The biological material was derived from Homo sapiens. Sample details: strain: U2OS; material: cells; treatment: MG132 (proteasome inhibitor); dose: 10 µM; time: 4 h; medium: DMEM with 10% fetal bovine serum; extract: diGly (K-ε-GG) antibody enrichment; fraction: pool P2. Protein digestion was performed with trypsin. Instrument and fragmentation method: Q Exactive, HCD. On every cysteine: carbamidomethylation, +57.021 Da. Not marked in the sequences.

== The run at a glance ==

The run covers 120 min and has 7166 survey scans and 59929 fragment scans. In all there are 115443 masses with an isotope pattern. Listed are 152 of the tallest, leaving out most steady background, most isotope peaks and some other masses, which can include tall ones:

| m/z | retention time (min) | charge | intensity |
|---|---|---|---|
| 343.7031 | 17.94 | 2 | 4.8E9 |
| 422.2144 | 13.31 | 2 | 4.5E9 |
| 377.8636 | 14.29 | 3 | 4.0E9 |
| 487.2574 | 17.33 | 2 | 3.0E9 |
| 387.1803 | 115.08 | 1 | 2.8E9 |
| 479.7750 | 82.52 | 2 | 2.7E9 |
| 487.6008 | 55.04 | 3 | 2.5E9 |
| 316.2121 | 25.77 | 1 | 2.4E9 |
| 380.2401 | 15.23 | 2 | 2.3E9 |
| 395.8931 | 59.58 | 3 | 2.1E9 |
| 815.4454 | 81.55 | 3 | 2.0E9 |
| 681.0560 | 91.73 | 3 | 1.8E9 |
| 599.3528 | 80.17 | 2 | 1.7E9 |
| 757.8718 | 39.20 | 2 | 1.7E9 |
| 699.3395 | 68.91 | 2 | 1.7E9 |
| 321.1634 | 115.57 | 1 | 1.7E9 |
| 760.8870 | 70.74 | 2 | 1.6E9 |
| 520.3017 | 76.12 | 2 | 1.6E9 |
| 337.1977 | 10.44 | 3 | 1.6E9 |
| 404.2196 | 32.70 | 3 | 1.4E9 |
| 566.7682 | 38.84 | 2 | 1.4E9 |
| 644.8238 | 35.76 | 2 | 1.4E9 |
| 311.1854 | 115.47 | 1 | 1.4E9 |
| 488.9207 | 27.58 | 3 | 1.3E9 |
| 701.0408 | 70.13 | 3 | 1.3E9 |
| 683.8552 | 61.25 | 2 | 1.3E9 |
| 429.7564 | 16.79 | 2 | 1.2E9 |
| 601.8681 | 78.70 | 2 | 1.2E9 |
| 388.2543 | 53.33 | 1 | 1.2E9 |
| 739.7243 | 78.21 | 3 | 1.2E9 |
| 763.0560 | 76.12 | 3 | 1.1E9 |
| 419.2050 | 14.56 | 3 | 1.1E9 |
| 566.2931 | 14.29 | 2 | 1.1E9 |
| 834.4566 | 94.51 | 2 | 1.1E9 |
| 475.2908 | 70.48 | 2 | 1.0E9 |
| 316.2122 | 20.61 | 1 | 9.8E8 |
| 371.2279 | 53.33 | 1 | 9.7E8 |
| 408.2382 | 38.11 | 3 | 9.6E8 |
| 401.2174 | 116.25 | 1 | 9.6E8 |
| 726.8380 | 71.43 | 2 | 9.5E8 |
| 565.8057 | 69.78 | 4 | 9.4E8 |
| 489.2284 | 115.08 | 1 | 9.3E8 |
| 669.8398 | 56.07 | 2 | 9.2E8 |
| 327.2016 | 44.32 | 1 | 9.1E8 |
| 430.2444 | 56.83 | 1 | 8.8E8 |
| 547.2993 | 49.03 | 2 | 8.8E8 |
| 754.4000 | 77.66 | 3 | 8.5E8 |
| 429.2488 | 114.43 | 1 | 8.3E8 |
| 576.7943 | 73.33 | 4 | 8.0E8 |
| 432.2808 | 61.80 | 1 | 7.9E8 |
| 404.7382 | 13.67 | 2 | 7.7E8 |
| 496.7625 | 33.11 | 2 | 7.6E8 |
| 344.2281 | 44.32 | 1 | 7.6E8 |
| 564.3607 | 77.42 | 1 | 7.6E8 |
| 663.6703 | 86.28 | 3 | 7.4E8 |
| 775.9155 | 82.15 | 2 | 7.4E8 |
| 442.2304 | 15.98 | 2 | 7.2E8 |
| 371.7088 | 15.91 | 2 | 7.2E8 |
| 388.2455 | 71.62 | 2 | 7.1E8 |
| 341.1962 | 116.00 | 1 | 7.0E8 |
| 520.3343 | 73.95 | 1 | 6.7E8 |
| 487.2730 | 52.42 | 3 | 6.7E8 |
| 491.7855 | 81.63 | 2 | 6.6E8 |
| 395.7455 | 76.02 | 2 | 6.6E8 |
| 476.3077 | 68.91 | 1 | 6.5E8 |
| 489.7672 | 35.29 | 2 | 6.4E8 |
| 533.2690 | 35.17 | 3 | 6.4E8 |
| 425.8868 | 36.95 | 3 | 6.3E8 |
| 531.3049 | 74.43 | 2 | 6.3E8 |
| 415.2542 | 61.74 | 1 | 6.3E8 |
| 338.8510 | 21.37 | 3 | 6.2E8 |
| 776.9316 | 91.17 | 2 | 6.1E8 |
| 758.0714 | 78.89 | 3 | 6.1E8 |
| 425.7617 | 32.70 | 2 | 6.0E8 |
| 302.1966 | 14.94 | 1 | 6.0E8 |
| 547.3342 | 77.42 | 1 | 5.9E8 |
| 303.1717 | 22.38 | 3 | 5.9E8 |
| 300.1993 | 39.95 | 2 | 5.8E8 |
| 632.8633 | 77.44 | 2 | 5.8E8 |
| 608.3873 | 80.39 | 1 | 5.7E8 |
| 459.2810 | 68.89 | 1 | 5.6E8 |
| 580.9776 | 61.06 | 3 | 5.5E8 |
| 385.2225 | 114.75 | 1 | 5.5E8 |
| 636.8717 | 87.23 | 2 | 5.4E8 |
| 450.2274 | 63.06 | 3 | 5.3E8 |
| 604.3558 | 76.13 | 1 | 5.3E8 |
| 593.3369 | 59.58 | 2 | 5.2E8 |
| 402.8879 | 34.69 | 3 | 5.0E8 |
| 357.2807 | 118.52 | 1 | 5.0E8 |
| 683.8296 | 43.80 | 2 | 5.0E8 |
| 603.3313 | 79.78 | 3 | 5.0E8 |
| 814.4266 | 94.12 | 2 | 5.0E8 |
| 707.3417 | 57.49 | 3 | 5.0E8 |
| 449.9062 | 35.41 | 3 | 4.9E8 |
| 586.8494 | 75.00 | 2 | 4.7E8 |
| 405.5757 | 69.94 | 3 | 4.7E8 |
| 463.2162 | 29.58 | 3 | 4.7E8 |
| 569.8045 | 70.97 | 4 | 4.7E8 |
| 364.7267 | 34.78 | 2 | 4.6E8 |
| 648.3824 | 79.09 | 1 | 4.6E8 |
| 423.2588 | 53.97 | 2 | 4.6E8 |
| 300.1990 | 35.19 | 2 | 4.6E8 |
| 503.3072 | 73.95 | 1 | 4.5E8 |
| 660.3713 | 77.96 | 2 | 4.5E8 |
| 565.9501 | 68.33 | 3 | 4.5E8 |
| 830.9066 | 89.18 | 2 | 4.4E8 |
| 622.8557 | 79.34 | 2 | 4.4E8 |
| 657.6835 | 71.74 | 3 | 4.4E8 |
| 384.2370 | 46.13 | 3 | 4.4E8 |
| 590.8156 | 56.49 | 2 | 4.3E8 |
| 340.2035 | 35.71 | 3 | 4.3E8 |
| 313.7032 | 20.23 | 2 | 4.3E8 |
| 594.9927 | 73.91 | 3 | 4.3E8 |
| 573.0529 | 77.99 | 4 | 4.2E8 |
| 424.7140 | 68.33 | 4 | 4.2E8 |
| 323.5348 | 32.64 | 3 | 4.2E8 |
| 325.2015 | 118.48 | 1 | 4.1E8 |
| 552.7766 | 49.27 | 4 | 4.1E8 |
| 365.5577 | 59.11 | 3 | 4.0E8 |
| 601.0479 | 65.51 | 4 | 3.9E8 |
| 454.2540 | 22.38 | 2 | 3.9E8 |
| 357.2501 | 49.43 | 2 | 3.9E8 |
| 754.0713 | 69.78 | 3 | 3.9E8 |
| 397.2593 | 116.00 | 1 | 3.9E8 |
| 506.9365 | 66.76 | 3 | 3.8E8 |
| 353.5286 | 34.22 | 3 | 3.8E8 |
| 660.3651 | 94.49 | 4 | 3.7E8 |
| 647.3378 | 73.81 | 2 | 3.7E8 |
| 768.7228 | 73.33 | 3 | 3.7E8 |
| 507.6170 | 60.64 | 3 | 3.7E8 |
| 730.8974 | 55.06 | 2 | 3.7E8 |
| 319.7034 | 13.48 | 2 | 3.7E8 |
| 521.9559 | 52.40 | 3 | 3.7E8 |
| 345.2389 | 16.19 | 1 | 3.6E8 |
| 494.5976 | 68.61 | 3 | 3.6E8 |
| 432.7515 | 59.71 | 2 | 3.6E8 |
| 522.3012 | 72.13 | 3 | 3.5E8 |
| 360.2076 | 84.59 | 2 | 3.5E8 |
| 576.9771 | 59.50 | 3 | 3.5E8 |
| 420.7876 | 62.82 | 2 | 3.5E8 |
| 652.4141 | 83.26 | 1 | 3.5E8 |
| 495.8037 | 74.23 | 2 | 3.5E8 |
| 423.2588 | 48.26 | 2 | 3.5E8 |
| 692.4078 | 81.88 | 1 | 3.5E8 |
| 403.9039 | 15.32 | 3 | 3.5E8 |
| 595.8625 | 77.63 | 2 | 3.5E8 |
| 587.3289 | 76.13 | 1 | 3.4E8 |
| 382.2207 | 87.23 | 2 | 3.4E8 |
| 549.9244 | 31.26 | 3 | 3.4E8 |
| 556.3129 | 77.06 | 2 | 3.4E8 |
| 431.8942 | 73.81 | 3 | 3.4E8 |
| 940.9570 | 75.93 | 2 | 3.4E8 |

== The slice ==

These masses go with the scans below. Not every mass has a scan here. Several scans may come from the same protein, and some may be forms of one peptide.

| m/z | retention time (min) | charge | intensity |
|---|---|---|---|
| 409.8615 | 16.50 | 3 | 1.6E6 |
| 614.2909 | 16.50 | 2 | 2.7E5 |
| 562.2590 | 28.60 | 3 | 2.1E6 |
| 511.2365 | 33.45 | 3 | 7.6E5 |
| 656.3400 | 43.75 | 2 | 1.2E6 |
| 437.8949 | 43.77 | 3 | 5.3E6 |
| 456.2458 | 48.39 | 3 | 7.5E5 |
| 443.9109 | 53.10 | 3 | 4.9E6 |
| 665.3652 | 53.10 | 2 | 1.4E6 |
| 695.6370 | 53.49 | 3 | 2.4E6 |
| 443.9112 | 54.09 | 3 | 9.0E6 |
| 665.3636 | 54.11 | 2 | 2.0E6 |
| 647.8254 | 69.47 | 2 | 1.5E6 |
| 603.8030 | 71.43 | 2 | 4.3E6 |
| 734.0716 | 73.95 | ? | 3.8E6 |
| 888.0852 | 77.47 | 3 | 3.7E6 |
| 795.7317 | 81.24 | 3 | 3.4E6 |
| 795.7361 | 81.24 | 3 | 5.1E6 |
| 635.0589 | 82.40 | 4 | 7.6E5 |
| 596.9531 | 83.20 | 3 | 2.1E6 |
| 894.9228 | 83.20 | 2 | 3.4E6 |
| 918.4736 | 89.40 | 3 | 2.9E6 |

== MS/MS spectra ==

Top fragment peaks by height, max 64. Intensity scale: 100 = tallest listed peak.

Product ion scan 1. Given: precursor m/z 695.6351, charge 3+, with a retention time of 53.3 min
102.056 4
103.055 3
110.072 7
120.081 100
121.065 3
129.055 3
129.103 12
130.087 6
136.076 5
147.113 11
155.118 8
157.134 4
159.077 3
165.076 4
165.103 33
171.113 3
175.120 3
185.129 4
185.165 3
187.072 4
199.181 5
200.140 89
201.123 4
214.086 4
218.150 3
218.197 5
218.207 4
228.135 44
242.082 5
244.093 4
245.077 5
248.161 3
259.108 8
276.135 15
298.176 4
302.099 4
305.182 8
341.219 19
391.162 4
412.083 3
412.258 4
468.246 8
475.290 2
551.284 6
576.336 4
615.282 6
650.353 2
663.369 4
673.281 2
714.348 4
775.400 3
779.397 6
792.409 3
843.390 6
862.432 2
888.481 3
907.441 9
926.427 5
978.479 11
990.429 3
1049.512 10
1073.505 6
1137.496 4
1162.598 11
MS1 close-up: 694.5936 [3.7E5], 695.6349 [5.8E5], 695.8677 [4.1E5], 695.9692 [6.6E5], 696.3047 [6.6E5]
Peak assignments: 147.113 (y1), 248.161 (y2), 305.182 (y3), 468.246 (y4), 615.282 (y5), 714.348 (y6), 843.390 (y7), 990.429 (y8), 1137.496 (y9), 276.135 (b2), 391.162 (b3), 129.103 (y1-H2O), 130.087 (y1-NH3), 551.284 (y5-CH4SO), 650.353 (y6-CH4SO), 779.397 (y7-CH4SO), 926.427 (y8-CH4SO), 1073.505 (y9-CH4SO), 259.108 (b2-NH3), 302.099 (int. DAD), 102.056 (imm. E), 120.081 (imm. F), 136.076 (imm. Y)
Candidate: FQDADEK(+114.04)FM(+15.99)EVM(+15.99)YGTK
Estimated probability: 0.99
Other possibilities: none

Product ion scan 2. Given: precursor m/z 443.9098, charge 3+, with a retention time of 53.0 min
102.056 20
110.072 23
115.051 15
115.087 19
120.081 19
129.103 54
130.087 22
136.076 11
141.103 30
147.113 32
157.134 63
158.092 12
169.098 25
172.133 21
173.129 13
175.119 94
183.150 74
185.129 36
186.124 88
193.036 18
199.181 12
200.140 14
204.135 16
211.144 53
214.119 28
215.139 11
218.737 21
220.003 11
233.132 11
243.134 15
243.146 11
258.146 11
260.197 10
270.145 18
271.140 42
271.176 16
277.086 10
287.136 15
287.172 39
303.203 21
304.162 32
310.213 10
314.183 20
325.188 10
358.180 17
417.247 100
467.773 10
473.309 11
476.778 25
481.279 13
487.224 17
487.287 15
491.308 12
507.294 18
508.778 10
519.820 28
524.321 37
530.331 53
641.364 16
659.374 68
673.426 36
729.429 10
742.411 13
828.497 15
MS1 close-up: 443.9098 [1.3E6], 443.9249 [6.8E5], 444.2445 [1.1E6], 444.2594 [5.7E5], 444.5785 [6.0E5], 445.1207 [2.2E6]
Peak assignments: 175.119 (y1), 304.162 (y2), 417.247 (y3), 530.331 (y4), 659.374 (y5), 508.778 (y8++), 314.183 (b2), 524.321 (b4), 158.092 (y1-NH3), 287.136 (y2-NH3), 641.364 (y5-H2O), 742.411 (y6-CH4SO), 476.778 (y8-CH4SO++), 507.294 (b4-NH3), 358.180 (int. PLM(+15.99)), 487.224 (int. PLM(+15.99)E), 102.056 (imm. E)
Candidate: AK(+114.04)PLM(+15.99)ELIER
Estimated probability: 0.90
Other possibilities: none

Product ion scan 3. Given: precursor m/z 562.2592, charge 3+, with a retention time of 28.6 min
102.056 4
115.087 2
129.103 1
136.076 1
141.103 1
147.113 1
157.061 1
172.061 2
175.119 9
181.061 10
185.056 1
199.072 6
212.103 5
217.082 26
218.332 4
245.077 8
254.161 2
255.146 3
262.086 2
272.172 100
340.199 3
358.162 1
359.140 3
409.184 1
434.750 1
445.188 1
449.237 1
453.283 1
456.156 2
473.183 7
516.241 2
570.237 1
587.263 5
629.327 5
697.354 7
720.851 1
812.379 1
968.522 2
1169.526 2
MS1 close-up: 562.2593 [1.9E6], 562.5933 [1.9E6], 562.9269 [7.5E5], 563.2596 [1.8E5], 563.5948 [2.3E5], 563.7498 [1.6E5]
Peak assignments: 175.119 (y1), 272.172 (y2), 516.241 (y4), 629.327 (y5), 968.522 (y7), 720.851 (y11++), 245.077 (b2), 1169.526 (b9), 254.161 (y2-H2O), 255.146 (y2-NH3), 217.082 (a2), 212.103 (int. PN), 262.086 (int. NM(+15.99)), 340.199 (int. PK(+114.04)), 358.162 (int. LED), 359.140 (int. PNM(+15.99)), 453.283 (int. PK(+114.04)L), 473.183 (int. PNM(+15.99)N), 570.237 (int. PNM(+15.99)NP), 697.354 (int. PK(+114.04)LED), 812.379 (int. PNM(+15.99)NPK(+114.04)), 102.056 (imm. E)
Candidate: DEPNM(+15.99)NPK(+114.04)LEDPR
Estimated probability: 0.99
Other possibilities: none

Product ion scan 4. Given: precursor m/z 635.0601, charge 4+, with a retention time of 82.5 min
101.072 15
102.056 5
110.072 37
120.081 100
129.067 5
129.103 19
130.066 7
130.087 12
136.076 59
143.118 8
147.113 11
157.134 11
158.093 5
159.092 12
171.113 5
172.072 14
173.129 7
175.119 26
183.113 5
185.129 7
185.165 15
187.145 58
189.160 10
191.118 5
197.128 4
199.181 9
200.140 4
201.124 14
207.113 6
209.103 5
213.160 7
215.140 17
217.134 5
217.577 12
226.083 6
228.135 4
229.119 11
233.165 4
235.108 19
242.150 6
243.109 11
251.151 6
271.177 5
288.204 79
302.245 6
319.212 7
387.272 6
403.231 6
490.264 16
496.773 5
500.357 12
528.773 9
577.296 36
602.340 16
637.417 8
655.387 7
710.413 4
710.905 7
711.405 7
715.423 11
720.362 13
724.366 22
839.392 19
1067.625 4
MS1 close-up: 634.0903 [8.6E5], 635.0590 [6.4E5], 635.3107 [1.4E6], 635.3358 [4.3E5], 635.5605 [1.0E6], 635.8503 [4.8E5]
Peak assignments: 175.119 (y1), 288.204 (y2), 403.231 (y3), 490.264 (y4), 577.296 (y5), 724.366 (y6), 839.392 (y7), 172.072 (b2), 243.109 (b3), 158.093 (y1-NH3), 271.177 (y2-NH3), 226.083 (b3-NH3), 101.072 (int. GA-CO), 129.067 (int. GA), 157.134 (int. AI-CO), 185.129 (int. AI), 201.124 (int. DL-CO), 207.113 (int. FS-CO), 209.103 (int. AH), 229.119 (int. DL), 235.108 (int. FS), 110.072 (imm. H), 120.081 (imm. F)
Candidate: NGADDLK(+114.04)AHPFFSAIDFSSDIR
Estimated probability: 0.90
Other possibilities: none

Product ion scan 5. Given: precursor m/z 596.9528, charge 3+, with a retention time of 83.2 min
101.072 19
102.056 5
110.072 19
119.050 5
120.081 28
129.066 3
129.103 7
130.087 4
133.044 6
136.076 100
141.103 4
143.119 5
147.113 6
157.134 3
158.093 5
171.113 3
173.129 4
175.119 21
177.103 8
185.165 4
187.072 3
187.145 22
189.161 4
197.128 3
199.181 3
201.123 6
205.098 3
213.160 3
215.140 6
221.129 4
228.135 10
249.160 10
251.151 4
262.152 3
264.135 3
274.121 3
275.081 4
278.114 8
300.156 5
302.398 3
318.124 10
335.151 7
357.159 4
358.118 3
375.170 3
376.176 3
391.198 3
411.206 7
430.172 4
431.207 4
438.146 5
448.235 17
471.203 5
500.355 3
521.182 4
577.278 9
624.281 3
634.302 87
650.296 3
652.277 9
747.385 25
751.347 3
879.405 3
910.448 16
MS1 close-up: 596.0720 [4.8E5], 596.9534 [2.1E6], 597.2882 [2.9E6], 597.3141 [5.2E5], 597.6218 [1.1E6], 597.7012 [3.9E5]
Peak assignments: 175.119 (y1), 335.151 (y2), 448.235 (y3), 577.278 (y4), 634.302 (y5), 747.385 (y6), 910.448 (y7), 278.114 (b2), 438.146 (b3), 652.277 (b5), 751.347 (b6), 879.405 (b7), 158.093 (y1-NH3), 318.124 (y2-NH3), 431.207 (y3-NH3), 521.182 (b4-H2O), 624.281 (a5), 143.119 (int. IG-CO), 171.113 (int. IG), 185.165 (int. IV-CO), 187.072 (int. GE), 187.145 (int. TI-CO), 197.128 (int. TI-H2O), 213.160 (int. IV), 215.140 (int. TI), 228.135 (int. VQ), 274.121 (int. LC), 275.081 (int. NC), 300.156 (int. IGE), 357.159 (int. CTI-H2O), 375.170 (int. CTI), 391.198 (int. VQY), 101.072 (imm. Q), 102.056 (imm. E), 133.044 (imm. C(cam)), 136.076 (imm. Y)
Candidate: YNCTIVQYIGELCR
Estimated probability: 0.99
Other possibilities: none

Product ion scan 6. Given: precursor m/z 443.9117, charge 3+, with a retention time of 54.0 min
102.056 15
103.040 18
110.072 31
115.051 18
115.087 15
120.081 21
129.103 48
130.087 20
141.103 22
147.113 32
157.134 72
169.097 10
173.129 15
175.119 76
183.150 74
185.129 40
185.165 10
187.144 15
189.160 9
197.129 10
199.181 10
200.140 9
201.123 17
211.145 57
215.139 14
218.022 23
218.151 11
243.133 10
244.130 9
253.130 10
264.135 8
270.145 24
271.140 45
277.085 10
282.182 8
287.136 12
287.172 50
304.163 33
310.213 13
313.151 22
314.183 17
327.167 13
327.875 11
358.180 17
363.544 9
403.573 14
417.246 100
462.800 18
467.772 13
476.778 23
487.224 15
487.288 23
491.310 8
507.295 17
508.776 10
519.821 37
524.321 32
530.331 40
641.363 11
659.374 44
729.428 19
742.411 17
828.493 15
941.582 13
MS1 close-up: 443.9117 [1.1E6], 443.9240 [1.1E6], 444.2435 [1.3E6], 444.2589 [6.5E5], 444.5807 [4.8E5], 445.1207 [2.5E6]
The same precursor as scan 2. The peaks in common include scan 2's b2, b4, y1, y2, y3, y4, y5 and y8++.
Peak assignments: 175.119 (y1), 304.163 (y2), 417.246 (y3), 530.331 (y4), 659.374 (y5), 508.776 (y8++), 314.183 (b2), 524.321 (b4), 287.136 (y2-NH3), 641.363 (y5-H2O), 742.411 (y6-CH4SO), 476.778 (y8-CH4SO++), 507.295 (b4-NH3), 358.180 (int. PLM(+15.99)), 487.224 (int. PLM(+15.99)E), 102.056 (imm. E)
Candidate: AK(+114.04)PLM(+15.99)ELIER
Estimated probability: 0.99
Other possibilities: none

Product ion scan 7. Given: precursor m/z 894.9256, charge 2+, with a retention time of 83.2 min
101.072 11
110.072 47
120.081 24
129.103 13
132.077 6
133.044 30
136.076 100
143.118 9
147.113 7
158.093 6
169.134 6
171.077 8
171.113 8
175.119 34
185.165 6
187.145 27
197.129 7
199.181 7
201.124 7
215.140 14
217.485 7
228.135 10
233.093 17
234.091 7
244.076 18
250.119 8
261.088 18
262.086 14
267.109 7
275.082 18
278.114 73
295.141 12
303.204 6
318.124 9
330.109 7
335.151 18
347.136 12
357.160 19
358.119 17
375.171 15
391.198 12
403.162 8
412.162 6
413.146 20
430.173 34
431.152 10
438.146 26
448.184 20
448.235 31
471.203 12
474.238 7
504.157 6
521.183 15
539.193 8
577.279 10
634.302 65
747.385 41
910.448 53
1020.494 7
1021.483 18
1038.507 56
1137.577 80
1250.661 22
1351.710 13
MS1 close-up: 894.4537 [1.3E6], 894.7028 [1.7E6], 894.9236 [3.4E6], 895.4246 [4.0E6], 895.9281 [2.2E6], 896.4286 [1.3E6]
Same neutral mass as scan 5, at another charge and at about the same time. Recurring here: that scan's b3, y1, y2, y3, y4, y5, y6 and y7.
Peak assignments: 175.119 (y1), 335.151 (y2), 448.235 (y3), 577.279 (y4), 634.302 (y5), 747.385 (y6), 910.448 (y7), 1038.507 (y8), 1137.577 (y9), 1250.661 (y10), 1351.710 (y11), 278.114 (b2), 438.146 (b3), 539.193 (b4), 158.093 (y1-NH3), 318.124 (y2-NH3), 1020.494 (y8-H2O), 1021.483 (y8-NH3), 261.088 (b2-NH3), 521.183 (b4-H2O), 250.119 (a2), 143.118 (int. IG-CO), 171.113 (int. IG), 187.145 (int. TI-CO), 197.129 (int. TI-H2O), 215.140 (int. TI), 228.135 (int. VQ), 234.091 (int. CT-CO), 244.076 (int. CT-H2O), 262.086 (int. CT), 275.082 (int. NC), 357.160 (int. CTI-H2O), 375.171 (int. CTI), 391.198 (int. VQY), 474.238 (int. CTIV), 101.072 (imm. Q), 133.044 (imm. C(cam)), 136.076 (imm. Y)
Candidate: YNCTIVQYIGELCR
Estimated probability: 0.99
Other possibilities: none

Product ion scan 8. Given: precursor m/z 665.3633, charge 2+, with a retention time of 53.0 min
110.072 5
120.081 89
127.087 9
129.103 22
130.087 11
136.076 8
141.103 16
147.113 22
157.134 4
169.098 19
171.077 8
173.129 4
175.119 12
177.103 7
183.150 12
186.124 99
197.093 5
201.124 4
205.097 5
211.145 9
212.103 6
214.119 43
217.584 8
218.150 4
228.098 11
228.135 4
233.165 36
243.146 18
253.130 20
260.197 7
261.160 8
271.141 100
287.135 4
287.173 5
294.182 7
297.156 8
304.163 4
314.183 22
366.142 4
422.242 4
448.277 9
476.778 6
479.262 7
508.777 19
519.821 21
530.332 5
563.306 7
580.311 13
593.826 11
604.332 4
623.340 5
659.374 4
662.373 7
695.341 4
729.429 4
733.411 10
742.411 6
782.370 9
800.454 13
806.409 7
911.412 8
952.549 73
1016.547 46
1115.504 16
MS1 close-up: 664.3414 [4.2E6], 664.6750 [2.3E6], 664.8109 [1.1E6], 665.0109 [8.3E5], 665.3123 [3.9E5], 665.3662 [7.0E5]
Same neutral mass as scan 6, in a different charge state. The peaks in common include that scan's b2, y1, y2, y4, y5 and y8++.
Peak assignments: 175.119 (y1), 304.163 (y2), 530.332 (y4), 659.374 (y5), 806.409 (y6), 1016.547 (y8), 508.777 (y8++), 314.183 (b2), 287.135 (y2-NH3), 742.411 (y6-CH4SO), 952.549 (y8-CH4SO), 476.778 (y8-CH4SO++), 297.156 (b2-NH3)
Candidate: AK(+114.04)PLM(+15.99)ELIER
Estimated probability: 0.90
Other possibilities: none
Likely co-fragmented peptide: NVGFESDTGGAFK/2 at m/z 664.81, with 147.113 (y1), 214.119 (b2), 271.141 (b3), 294.182 (y2), 422.242 (y4), 479.262 (y5), 580.311 (y6), 695.341 (y7), 782.370 (y8), 911.412 (y9), 1115.504 (y11)

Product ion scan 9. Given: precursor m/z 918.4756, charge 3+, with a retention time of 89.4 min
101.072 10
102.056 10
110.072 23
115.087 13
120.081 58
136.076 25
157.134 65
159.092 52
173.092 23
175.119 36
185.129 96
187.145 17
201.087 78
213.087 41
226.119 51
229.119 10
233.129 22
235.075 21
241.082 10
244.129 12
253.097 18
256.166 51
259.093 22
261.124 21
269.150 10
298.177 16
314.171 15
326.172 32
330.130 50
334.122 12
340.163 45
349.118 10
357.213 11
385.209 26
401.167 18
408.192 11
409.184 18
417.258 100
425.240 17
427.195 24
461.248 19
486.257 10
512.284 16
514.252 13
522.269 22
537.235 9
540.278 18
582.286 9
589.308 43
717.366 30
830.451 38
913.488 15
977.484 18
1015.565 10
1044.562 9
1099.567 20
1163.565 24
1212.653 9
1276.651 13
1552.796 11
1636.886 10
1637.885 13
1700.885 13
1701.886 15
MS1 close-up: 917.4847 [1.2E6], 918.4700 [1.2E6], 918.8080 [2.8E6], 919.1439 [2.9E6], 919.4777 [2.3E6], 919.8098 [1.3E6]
Peak assignments: 175.119 (y1), 417.258 (y2), 589.308 (y4), 717.366 (y5), 830.451 (y6), 977.484 (y7), 1163.565 (y8), 582.286 (y8++), 1276.651 (y9), 1700.885 (y13), 185.129 (b2), 256.166 (b3), 385.209 (b4), 514.252 (b5), 913.488 (y7-CH4SO), 1099.567 (y8-CH4SO), 1212.653 (y9-CH4SO), 1636.886 (y13-CH4SO), 157.134 (a2), 357.213 (a4), 486.257 (a5), 298.177 (int. SLP), 314.171 (int. LAE), 326.172 (int. LPD), 330.130 (int. AEE), 340.163 (int. PQN), 425.240 (int. PDIV), 427.195 (int. PQNS), 540.278 (int. PQNSL), 101.072 (imm. Q), 102.056 (imm. E), 159.092 (imm. W), 1637.885 (y13-CH4SO isotope), 1701.886 (y13 isotope)
Candidate: ALAEEPQNSLPDIVIWM(+15.99)LQGDK(+114.04)R
Estimated probability: 0.90
Other possibilities: none

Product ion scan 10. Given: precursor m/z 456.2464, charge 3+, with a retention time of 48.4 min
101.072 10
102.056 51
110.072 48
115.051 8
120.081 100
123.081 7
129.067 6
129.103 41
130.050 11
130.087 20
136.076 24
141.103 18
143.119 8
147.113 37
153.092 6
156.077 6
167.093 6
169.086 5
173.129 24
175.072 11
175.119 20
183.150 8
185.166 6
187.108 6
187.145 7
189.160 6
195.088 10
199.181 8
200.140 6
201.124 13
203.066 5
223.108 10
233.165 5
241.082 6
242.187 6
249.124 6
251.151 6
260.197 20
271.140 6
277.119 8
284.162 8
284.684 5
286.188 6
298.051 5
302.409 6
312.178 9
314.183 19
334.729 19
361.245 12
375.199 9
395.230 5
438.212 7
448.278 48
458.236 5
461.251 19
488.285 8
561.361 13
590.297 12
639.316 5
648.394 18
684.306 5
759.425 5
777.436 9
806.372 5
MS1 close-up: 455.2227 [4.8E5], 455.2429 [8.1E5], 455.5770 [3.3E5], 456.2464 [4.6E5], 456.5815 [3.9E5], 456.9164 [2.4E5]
Peak assignments: 147.113 (y1), 260.197 (y2), 361.245 (y3), 448.278 (y4), 561.361 (y5), 648.394 (y6), 777.436 (y7), 314.183 (b2), 461.251 (b3), 590.297 (b4), 806.372 (b6), 129.103 (y1-H2O), 130.087 (y1-NH3), 242.187 (y2-H2O), 759.425 (y7-H2O), 286.188 (a2), 102.056 (imm. E), 120.081 (imm. F)
Candidate: K(+114.04)AFEESLSTLK
Estimated probability: 0.99
Other possibilities: none

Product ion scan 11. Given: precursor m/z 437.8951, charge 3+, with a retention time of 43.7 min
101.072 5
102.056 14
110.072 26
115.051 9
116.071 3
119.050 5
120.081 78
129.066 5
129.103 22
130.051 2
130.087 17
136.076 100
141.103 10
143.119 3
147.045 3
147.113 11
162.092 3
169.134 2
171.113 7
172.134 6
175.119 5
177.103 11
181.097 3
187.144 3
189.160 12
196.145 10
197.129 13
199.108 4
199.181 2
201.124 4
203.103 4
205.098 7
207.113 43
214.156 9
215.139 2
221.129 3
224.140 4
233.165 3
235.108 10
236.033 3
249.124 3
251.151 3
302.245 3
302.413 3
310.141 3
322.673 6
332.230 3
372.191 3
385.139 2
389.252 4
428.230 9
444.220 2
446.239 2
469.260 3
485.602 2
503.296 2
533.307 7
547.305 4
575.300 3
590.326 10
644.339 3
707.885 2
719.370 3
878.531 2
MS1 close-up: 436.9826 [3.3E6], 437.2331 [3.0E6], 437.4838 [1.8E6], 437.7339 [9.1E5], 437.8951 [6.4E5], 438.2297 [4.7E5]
Peak assignments: 147.113 (y1), 389.252 (y2), 503.296 (y3), 590.326 (y4), 719.370 (y5), 446.239 (b4), 129.103 (y1-H2O), 130.087 (y1-NH3), 224.140 (b2-H2O), 372.191 (b3-NH3), 428.230 (b4-H2O), 575.300 (b5-H2O), 101.072 (a1), 214.156 (a2), 444.220 (int. SNK(+114.04)), 102.056 (imm. E), 120.081 (imm. F)
Candidate: QIFGFESNK(+114.04)K
Estimated probability: 0.99
Other possibilities: none

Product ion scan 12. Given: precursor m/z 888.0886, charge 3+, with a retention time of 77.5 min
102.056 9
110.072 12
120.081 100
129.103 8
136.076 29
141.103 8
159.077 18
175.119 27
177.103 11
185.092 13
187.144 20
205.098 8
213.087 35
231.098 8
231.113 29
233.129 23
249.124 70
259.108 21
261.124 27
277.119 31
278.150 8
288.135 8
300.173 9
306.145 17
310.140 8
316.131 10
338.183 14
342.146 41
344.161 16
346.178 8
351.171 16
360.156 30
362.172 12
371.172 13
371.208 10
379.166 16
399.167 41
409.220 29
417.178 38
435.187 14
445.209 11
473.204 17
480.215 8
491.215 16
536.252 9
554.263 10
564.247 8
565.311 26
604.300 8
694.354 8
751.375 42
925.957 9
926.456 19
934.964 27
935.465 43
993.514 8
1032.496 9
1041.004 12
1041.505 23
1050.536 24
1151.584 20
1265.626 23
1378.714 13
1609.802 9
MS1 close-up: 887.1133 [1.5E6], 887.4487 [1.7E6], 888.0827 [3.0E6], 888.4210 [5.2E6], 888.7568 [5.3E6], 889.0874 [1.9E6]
Peak assignments: 175.119 (y1), 338.183 (y2), 409.220 (y3), 565.311 (y5), 694.354 (y6), 751.375 (y7), 993.514 (y8), 1050.536 (y9), 1151.584 (y10), 1265.626 (y11), 1378.714 (y12), 934.964 (y16++), 1041.004 (y18++), 277.119 (b2), 435.187 (b4), 925.957 (y16-H2O++), 926.456 (y16-NH3++), 1032.496 (y18-NH3++), 259.108 (b2-H2O), 360.156 (b3-H2O), 417.178 (b4-H2O), 564.247 (b5-H2O), 102.056 (a1), 249.124 (a2), 159.077 (int. TG), 177.103 (int. GF-CO), 185.092 (int. PD-CO), 205.098 (int. GF), 213.087 (int. PD), 231.098 (int. TE), 233.129 (int. PY-CO), 261.124 (int. PY), 288.135 (int. FTG-H2O), 306.145 (int. FTG), 310.140 (int. PDP), 344.161 (int. PYT-H2O), 362.172 (int. PYT), 473.204 (int. PDPY), 491.215 (int. PYTE), 604.300 (int. PYTEL), 120.081 (imm. F), 136.076 (imm. Y), 935.465 (y16++ isotope), 1041.505 (y18++ isotope)
Candidate: EFTGFPDPYTELNTGK(+114.04)GEGVAYR
Estimated probability: 0.99
Other possibilities: none

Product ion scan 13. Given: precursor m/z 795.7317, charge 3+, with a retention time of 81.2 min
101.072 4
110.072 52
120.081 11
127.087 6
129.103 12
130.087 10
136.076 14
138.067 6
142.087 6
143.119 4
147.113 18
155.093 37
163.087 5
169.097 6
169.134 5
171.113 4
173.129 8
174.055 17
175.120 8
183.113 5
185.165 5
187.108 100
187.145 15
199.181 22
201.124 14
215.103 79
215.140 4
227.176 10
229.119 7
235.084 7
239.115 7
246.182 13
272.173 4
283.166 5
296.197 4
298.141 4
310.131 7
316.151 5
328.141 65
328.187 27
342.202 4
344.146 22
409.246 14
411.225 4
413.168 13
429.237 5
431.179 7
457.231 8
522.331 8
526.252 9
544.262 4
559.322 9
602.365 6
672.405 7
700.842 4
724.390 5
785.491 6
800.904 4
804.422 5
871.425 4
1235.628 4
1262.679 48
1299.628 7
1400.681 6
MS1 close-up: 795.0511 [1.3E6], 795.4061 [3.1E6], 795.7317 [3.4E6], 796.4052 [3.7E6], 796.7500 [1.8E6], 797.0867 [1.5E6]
Peak assignments: 147.113 (y1), 246.182 (y2), 409.246 (y3), 522.331 (y4), 724.390 (y6), 1299.628 (y10), 1400.681 (y11), 700.842 (y11++), 800.904 (y13++), 215.103 (b2), 328.187 (b3), 129.103 (y1-H2O), 130.087 (y1-NH3), 1235.628 (y10-CH4SO), 187.108 (a2), 298.141 (int. DLS-H2O), 316.151 (int. DLS), 342.202 (int. ILD), 344.146 (int. LDD), 429.237 (int. DLSL), 431.179 (int. DDLS), 457.231 (int. ILDD), 136.076 (imm. Y)
Candidate: DVILDDLSLTGEK(+114.04)M(+15.99)SDIYVK isolated at M+1
Estimated probability: 0.90
Other possibilities: none

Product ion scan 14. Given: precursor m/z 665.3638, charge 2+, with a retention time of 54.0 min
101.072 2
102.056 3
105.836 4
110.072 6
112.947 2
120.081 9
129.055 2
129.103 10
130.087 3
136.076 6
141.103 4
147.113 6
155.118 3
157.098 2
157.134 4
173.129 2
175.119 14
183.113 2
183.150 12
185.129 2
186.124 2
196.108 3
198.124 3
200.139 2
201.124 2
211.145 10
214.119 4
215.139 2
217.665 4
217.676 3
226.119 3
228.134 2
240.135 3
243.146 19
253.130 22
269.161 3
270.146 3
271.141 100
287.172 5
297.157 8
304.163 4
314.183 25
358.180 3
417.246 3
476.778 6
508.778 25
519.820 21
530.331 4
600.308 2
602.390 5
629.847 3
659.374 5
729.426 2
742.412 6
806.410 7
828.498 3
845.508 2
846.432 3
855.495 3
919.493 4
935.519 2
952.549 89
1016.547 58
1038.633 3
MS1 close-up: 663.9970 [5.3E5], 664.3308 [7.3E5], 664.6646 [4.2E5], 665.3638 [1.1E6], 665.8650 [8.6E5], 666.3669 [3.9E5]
The same neutral mass as scan 6, at another charge and at about the same time. Shared peaks include that scan's b2, y1, y2, y3, y4, y5 and y8++.
Peak assignments: 175.119 (y1), 304.163 (y2), 417.246 (y3), 530.331 (y4), 659.374 (y5), 806.410 (y6), 919.493 (y7), 1016.547 (y8), 508.778 (y8++), 629.847 (y9++), 314.183 (b2), 742.412 (y6-CH4SO), 855.495 (y7-CH4SO), 952.549 (y8-CH4SO), 476.778 (y8-CH4SO++), 297.157 (b2-NH3), 358.180 (int. PLM(+15.99)), 600.308 (int. PLM(+15.99)EL), 102.056 (imm. E)
Candidate: AK(+114.04)PLM(+15.99)ELIER
Estimated probability: 0.99
Other possibilities: none

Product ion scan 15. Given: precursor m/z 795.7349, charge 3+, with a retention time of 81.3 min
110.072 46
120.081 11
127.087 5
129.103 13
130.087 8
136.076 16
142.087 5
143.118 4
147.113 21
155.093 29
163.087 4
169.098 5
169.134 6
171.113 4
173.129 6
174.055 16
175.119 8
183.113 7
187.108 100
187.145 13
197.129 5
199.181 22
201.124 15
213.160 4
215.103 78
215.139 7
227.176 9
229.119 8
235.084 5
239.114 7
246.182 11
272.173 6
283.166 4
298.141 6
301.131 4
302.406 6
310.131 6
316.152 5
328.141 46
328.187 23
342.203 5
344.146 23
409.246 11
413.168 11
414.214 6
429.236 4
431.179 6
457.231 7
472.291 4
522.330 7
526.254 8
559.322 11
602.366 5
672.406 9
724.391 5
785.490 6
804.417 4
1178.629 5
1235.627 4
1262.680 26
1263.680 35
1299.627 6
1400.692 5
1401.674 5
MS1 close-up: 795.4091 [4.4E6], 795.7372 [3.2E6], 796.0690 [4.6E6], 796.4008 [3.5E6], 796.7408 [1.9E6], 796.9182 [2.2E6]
Peak assignments: 147.113 (y1), 246.182 (y2), 409.246 (y3), 522.330 (y4), 724.391 (y6), 1299.627 (y10), 215.103 (b2), 328.187 (b3), 129.103 (y1-H2O), 130.087 (y1-NH3), 1235.627 (y10-CH4SO), 187.108 (a2), 298.141 (int. DLS-H2O), 316.152 (int. DLS), 342.203 (int. ILD), 344.146 (int. LDD), 429.236 (int. DLSL), 431.179 (int. DDLS), 457.231 (int. ILDD), 136.076 (imm. Y)
Candidate: DVILDDLSLTGEK(+114.04)M(+15.99)SDIYVK isolated at M+1
Estimated probability: 0.90
Other possibilities: none

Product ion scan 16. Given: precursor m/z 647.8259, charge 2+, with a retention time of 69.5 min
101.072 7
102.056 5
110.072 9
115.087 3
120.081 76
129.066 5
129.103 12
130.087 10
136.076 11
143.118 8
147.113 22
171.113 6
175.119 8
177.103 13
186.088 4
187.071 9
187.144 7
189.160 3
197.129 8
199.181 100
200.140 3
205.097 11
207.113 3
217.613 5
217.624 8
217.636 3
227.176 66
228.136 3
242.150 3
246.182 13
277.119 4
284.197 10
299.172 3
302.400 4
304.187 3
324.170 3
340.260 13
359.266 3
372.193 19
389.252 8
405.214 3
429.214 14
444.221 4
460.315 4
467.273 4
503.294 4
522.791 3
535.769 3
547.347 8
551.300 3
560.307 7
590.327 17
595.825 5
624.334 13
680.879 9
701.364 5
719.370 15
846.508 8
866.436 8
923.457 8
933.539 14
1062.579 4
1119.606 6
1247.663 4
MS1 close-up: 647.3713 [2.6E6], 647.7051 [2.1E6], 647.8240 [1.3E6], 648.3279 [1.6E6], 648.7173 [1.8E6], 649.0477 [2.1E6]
Against scan 11, the neutral mass is about 17.03 Da lighter. Recurring here: scan 11's y1, y2, y3, y4 and y5. Shifted by that mass: that scan's b4 to 429.214.
Peak assignments: 147.113 (y1), 389.252 (y2), 503.294 (y3), 590.327 (y4), 719.370 (y5), 866.436 (y6), 923.457 (y7), 535.769 (y8++), 372.193 (b3), 429.214 (b4), 129.103 (y1-H2O), 130.087 (y1-NH3), 701.364 (y5-H2O), 207.113 (b2-H2O), 197.129 (a2), 444.221 (int. SNK(+114.04)), 101.072 (imm. Q), 102.056 (imm. E), 120.081 (imm. F)
Candidate: (-17.03)-QIFGFESNK(+114.04)K
Estimated probability: 0.99
Other possibilities: none

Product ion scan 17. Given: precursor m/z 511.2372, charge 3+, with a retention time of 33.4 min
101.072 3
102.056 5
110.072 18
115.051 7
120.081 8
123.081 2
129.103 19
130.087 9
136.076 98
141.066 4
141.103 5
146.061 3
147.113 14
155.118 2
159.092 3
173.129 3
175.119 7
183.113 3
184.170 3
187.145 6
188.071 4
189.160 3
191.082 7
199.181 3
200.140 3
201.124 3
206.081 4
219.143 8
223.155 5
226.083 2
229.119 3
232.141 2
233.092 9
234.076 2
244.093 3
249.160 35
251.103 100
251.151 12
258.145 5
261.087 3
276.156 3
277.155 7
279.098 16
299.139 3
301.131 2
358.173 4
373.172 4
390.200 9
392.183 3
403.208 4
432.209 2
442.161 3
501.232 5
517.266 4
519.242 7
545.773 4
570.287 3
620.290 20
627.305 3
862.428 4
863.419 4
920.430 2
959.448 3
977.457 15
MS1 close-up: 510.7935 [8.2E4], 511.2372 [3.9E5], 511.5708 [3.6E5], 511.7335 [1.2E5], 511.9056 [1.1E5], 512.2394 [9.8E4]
Peak assignments: 147.113 (y1), 276.156 (y2), 390.200 (y3), 519.242 (y4), 620.290 (y5), 862.428 (y6), 977.457 (y7), 545.773 (y8++), 627.305 (y9++), 279.098 (b2), 442.161 (b3), 129.103 (y1-H2O), 130.087 (y1-NH3), 258.145 (y2-H2O), 373.172 (y3-NH3), 501.232 (y4-H2O), 959.448 (y7-H2O), 261.087 (b2-H2O), 251.103 (a2), 201.124 (int. LN(+0.98)-CO), 226.083 (int. EN-H2O), 229.119 (int. LN(+0.98)), 244.093 (int. EN), 249.160 (int. YL-CO), 277.155 (int. YL), 358.173 (int. N(+0.98)K(+114.04)), 392.183 (int. YLN(+0.98)), 102.056 (imm. E), 136.076 (imm. Y)
Candidate: DYYLN(+0.98)K(+114.04)TENEK
Estimated probability: 0.90
Other possibilities: none

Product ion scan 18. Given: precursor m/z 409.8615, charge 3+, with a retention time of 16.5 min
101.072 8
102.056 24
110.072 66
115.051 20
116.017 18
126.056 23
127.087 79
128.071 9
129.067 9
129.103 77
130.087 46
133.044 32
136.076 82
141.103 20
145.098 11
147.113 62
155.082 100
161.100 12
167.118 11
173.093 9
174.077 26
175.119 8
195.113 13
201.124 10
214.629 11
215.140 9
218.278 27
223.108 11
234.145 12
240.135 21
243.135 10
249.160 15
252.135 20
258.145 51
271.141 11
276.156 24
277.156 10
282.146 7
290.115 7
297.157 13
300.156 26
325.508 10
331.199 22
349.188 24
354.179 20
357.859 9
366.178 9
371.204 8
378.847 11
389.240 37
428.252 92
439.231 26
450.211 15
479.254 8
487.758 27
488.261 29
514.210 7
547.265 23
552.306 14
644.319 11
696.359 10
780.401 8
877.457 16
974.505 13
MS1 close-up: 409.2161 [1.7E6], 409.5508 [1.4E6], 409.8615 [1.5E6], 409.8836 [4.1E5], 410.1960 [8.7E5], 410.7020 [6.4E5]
Peak assignments: 147.113 (y1), 276.156 (y2), 389.240 (y3), 552.306 (y4), 696.359 (y6), 129.103 (y1-H2O), 130.087 (y1-NH3), 258.145 (y2-H2O), 354.179 (b2-H2O), 514.210 (b3-H2O), 102.056 (a1), 133.044 (imm. C(cam)), 136.076 (imm. Y)
Candidate: EK(+114.04)CGSYLEK
Estimated probability: 0.99
Other possibilities: none

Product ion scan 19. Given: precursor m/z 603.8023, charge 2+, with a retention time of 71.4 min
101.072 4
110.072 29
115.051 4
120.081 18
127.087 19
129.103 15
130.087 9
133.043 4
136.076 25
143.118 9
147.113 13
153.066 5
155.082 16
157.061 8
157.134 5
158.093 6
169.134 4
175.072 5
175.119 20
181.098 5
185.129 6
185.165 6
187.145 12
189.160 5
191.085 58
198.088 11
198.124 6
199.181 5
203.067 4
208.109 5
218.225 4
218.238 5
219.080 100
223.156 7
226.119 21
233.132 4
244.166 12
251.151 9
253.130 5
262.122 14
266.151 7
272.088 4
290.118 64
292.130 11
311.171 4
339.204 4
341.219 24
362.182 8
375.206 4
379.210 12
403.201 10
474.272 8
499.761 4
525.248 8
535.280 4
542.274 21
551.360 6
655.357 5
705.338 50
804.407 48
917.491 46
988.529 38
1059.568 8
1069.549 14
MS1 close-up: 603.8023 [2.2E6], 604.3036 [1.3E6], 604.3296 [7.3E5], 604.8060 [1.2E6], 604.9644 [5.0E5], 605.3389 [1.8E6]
Peak assignments: 175.119 (y1), 379.210 (y3), 542.274 (y4), 705.338 (y5), 804.407 (y6), 917.491 (y7), 988.529 (y8), 1059.568 (y9), 219.080 (b2), 290.118 (b3), 403.201 (b4), 158.093 (y1-NH3), 362.182 (y3-NH3), 525.248 (y4-NH3), 155.082 (b2-CH4SO), 226.119 (b3-CH4SO), 339.204 (b4-CH4SO), 191.085 (a2), 262.122 (a3), 375.206 (a4), 157.134 (int. AL-CO), 185.129 (int. AL), 120.081 (imm. F), 136.076 (imm. Y)
Candidate: M(+15.99)AALVYYGFR
Estimated probability: 0.99
Other possibilities: none

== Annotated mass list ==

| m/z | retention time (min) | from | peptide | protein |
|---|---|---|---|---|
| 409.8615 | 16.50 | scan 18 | EK(+114.04)CGSYLEK | DYSF |
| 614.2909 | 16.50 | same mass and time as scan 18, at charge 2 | EK(+114.04)CGSYLEK | DYSF |
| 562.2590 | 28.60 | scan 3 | DEPNM(+15.99)NPK(+114.04)LEDPR | DYSF |
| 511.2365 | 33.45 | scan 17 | DYYLN(+0.98)K(+114.04)TENEK | ECE1 |
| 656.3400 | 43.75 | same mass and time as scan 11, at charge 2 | QIFGFESNK(+114.04)K | DYSF |
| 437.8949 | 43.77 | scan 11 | QIFGFESNK(+114.04)K | DYSF |
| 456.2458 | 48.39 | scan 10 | K(+114.04)AFEESLSTLK | ECE1 |
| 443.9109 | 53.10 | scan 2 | AK(+114.04)PLM(+15.99)ELIER | ECE1 |
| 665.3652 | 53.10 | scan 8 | AK(+114.04)PLM(+15.99)ELIER | ECE1 |
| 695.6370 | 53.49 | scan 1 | FQDADEK(+114.04)FM(+15.99)EVM(+15.99)YGTK | ECE1 |
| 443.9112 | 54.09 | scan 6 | AK(+114.04)PLM(+15.99)ELIER | ECE1 |
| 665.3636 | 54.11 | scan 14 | AK(+114.04)PLM(+15.99)ELIER | ECE1 |
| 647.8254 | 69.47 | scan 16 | (-17.03)-QIFGFESNK(+114.04)K | DYSF |
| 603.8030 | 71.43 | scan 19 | M(+15.99)AALVYYGFR | SLC27A4 |
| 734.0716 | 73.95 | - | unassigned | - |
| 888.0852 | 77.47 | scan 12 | EFTGFPDPYTELNTGK(+114.04)GEGVAYR | DYSF |
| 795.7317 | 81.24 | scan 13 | DVILDDLSLTGEK(+114.04)M(+15.99)SDIYVK isolated at M+1 | DYSF |
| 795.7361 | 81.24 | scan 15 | DVILDDLSLTGEK(+114.04)M(+15.99)SDIYVK isolated at M+1 | DYSF |
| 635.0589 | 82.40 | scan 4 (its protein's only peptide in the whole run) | NGADDLK(+114.04)AHPFFSAIDFSSDIR | LATS2 (rests on one peptide) |
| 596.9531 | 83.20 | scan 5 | YNCTIVQYIGELCR | SLC27A4 |
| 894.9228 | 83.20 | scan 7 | YNCTIVQYIGELCR | SLC27A4 |
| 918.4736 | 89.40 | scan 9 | ALAEEPQNSLPDIVIWM(+15.99)LQGDK(+114.04)R | DYSF |

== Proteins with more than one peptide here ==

- Scans 1, 2, 6, 8, 10, 14 and 17: 4 peptides of Endothelin-converting enzyme 1 (ECE1, P42892). These scans cover residues 196-205, 266-276, 410-425 and 473-483 of its 770 residues.
- Scans 3, 9, 11, 12, 13, 15, 16 and 18: 6 peptides of Dysferlin (DYSF, O75923). These scans cover residues 404-413, 531-553, 781-803, 1489-1497, 1822-1841 and 2007-2019 of its 2080 residues.
- Scans 5, 7 and 19: 2 peptides of Long-chain fatty acid transport protein 4 (SLC27A4, Q6P1M0). These scans cover residues 266-275 and 326-339 of its 643 residues.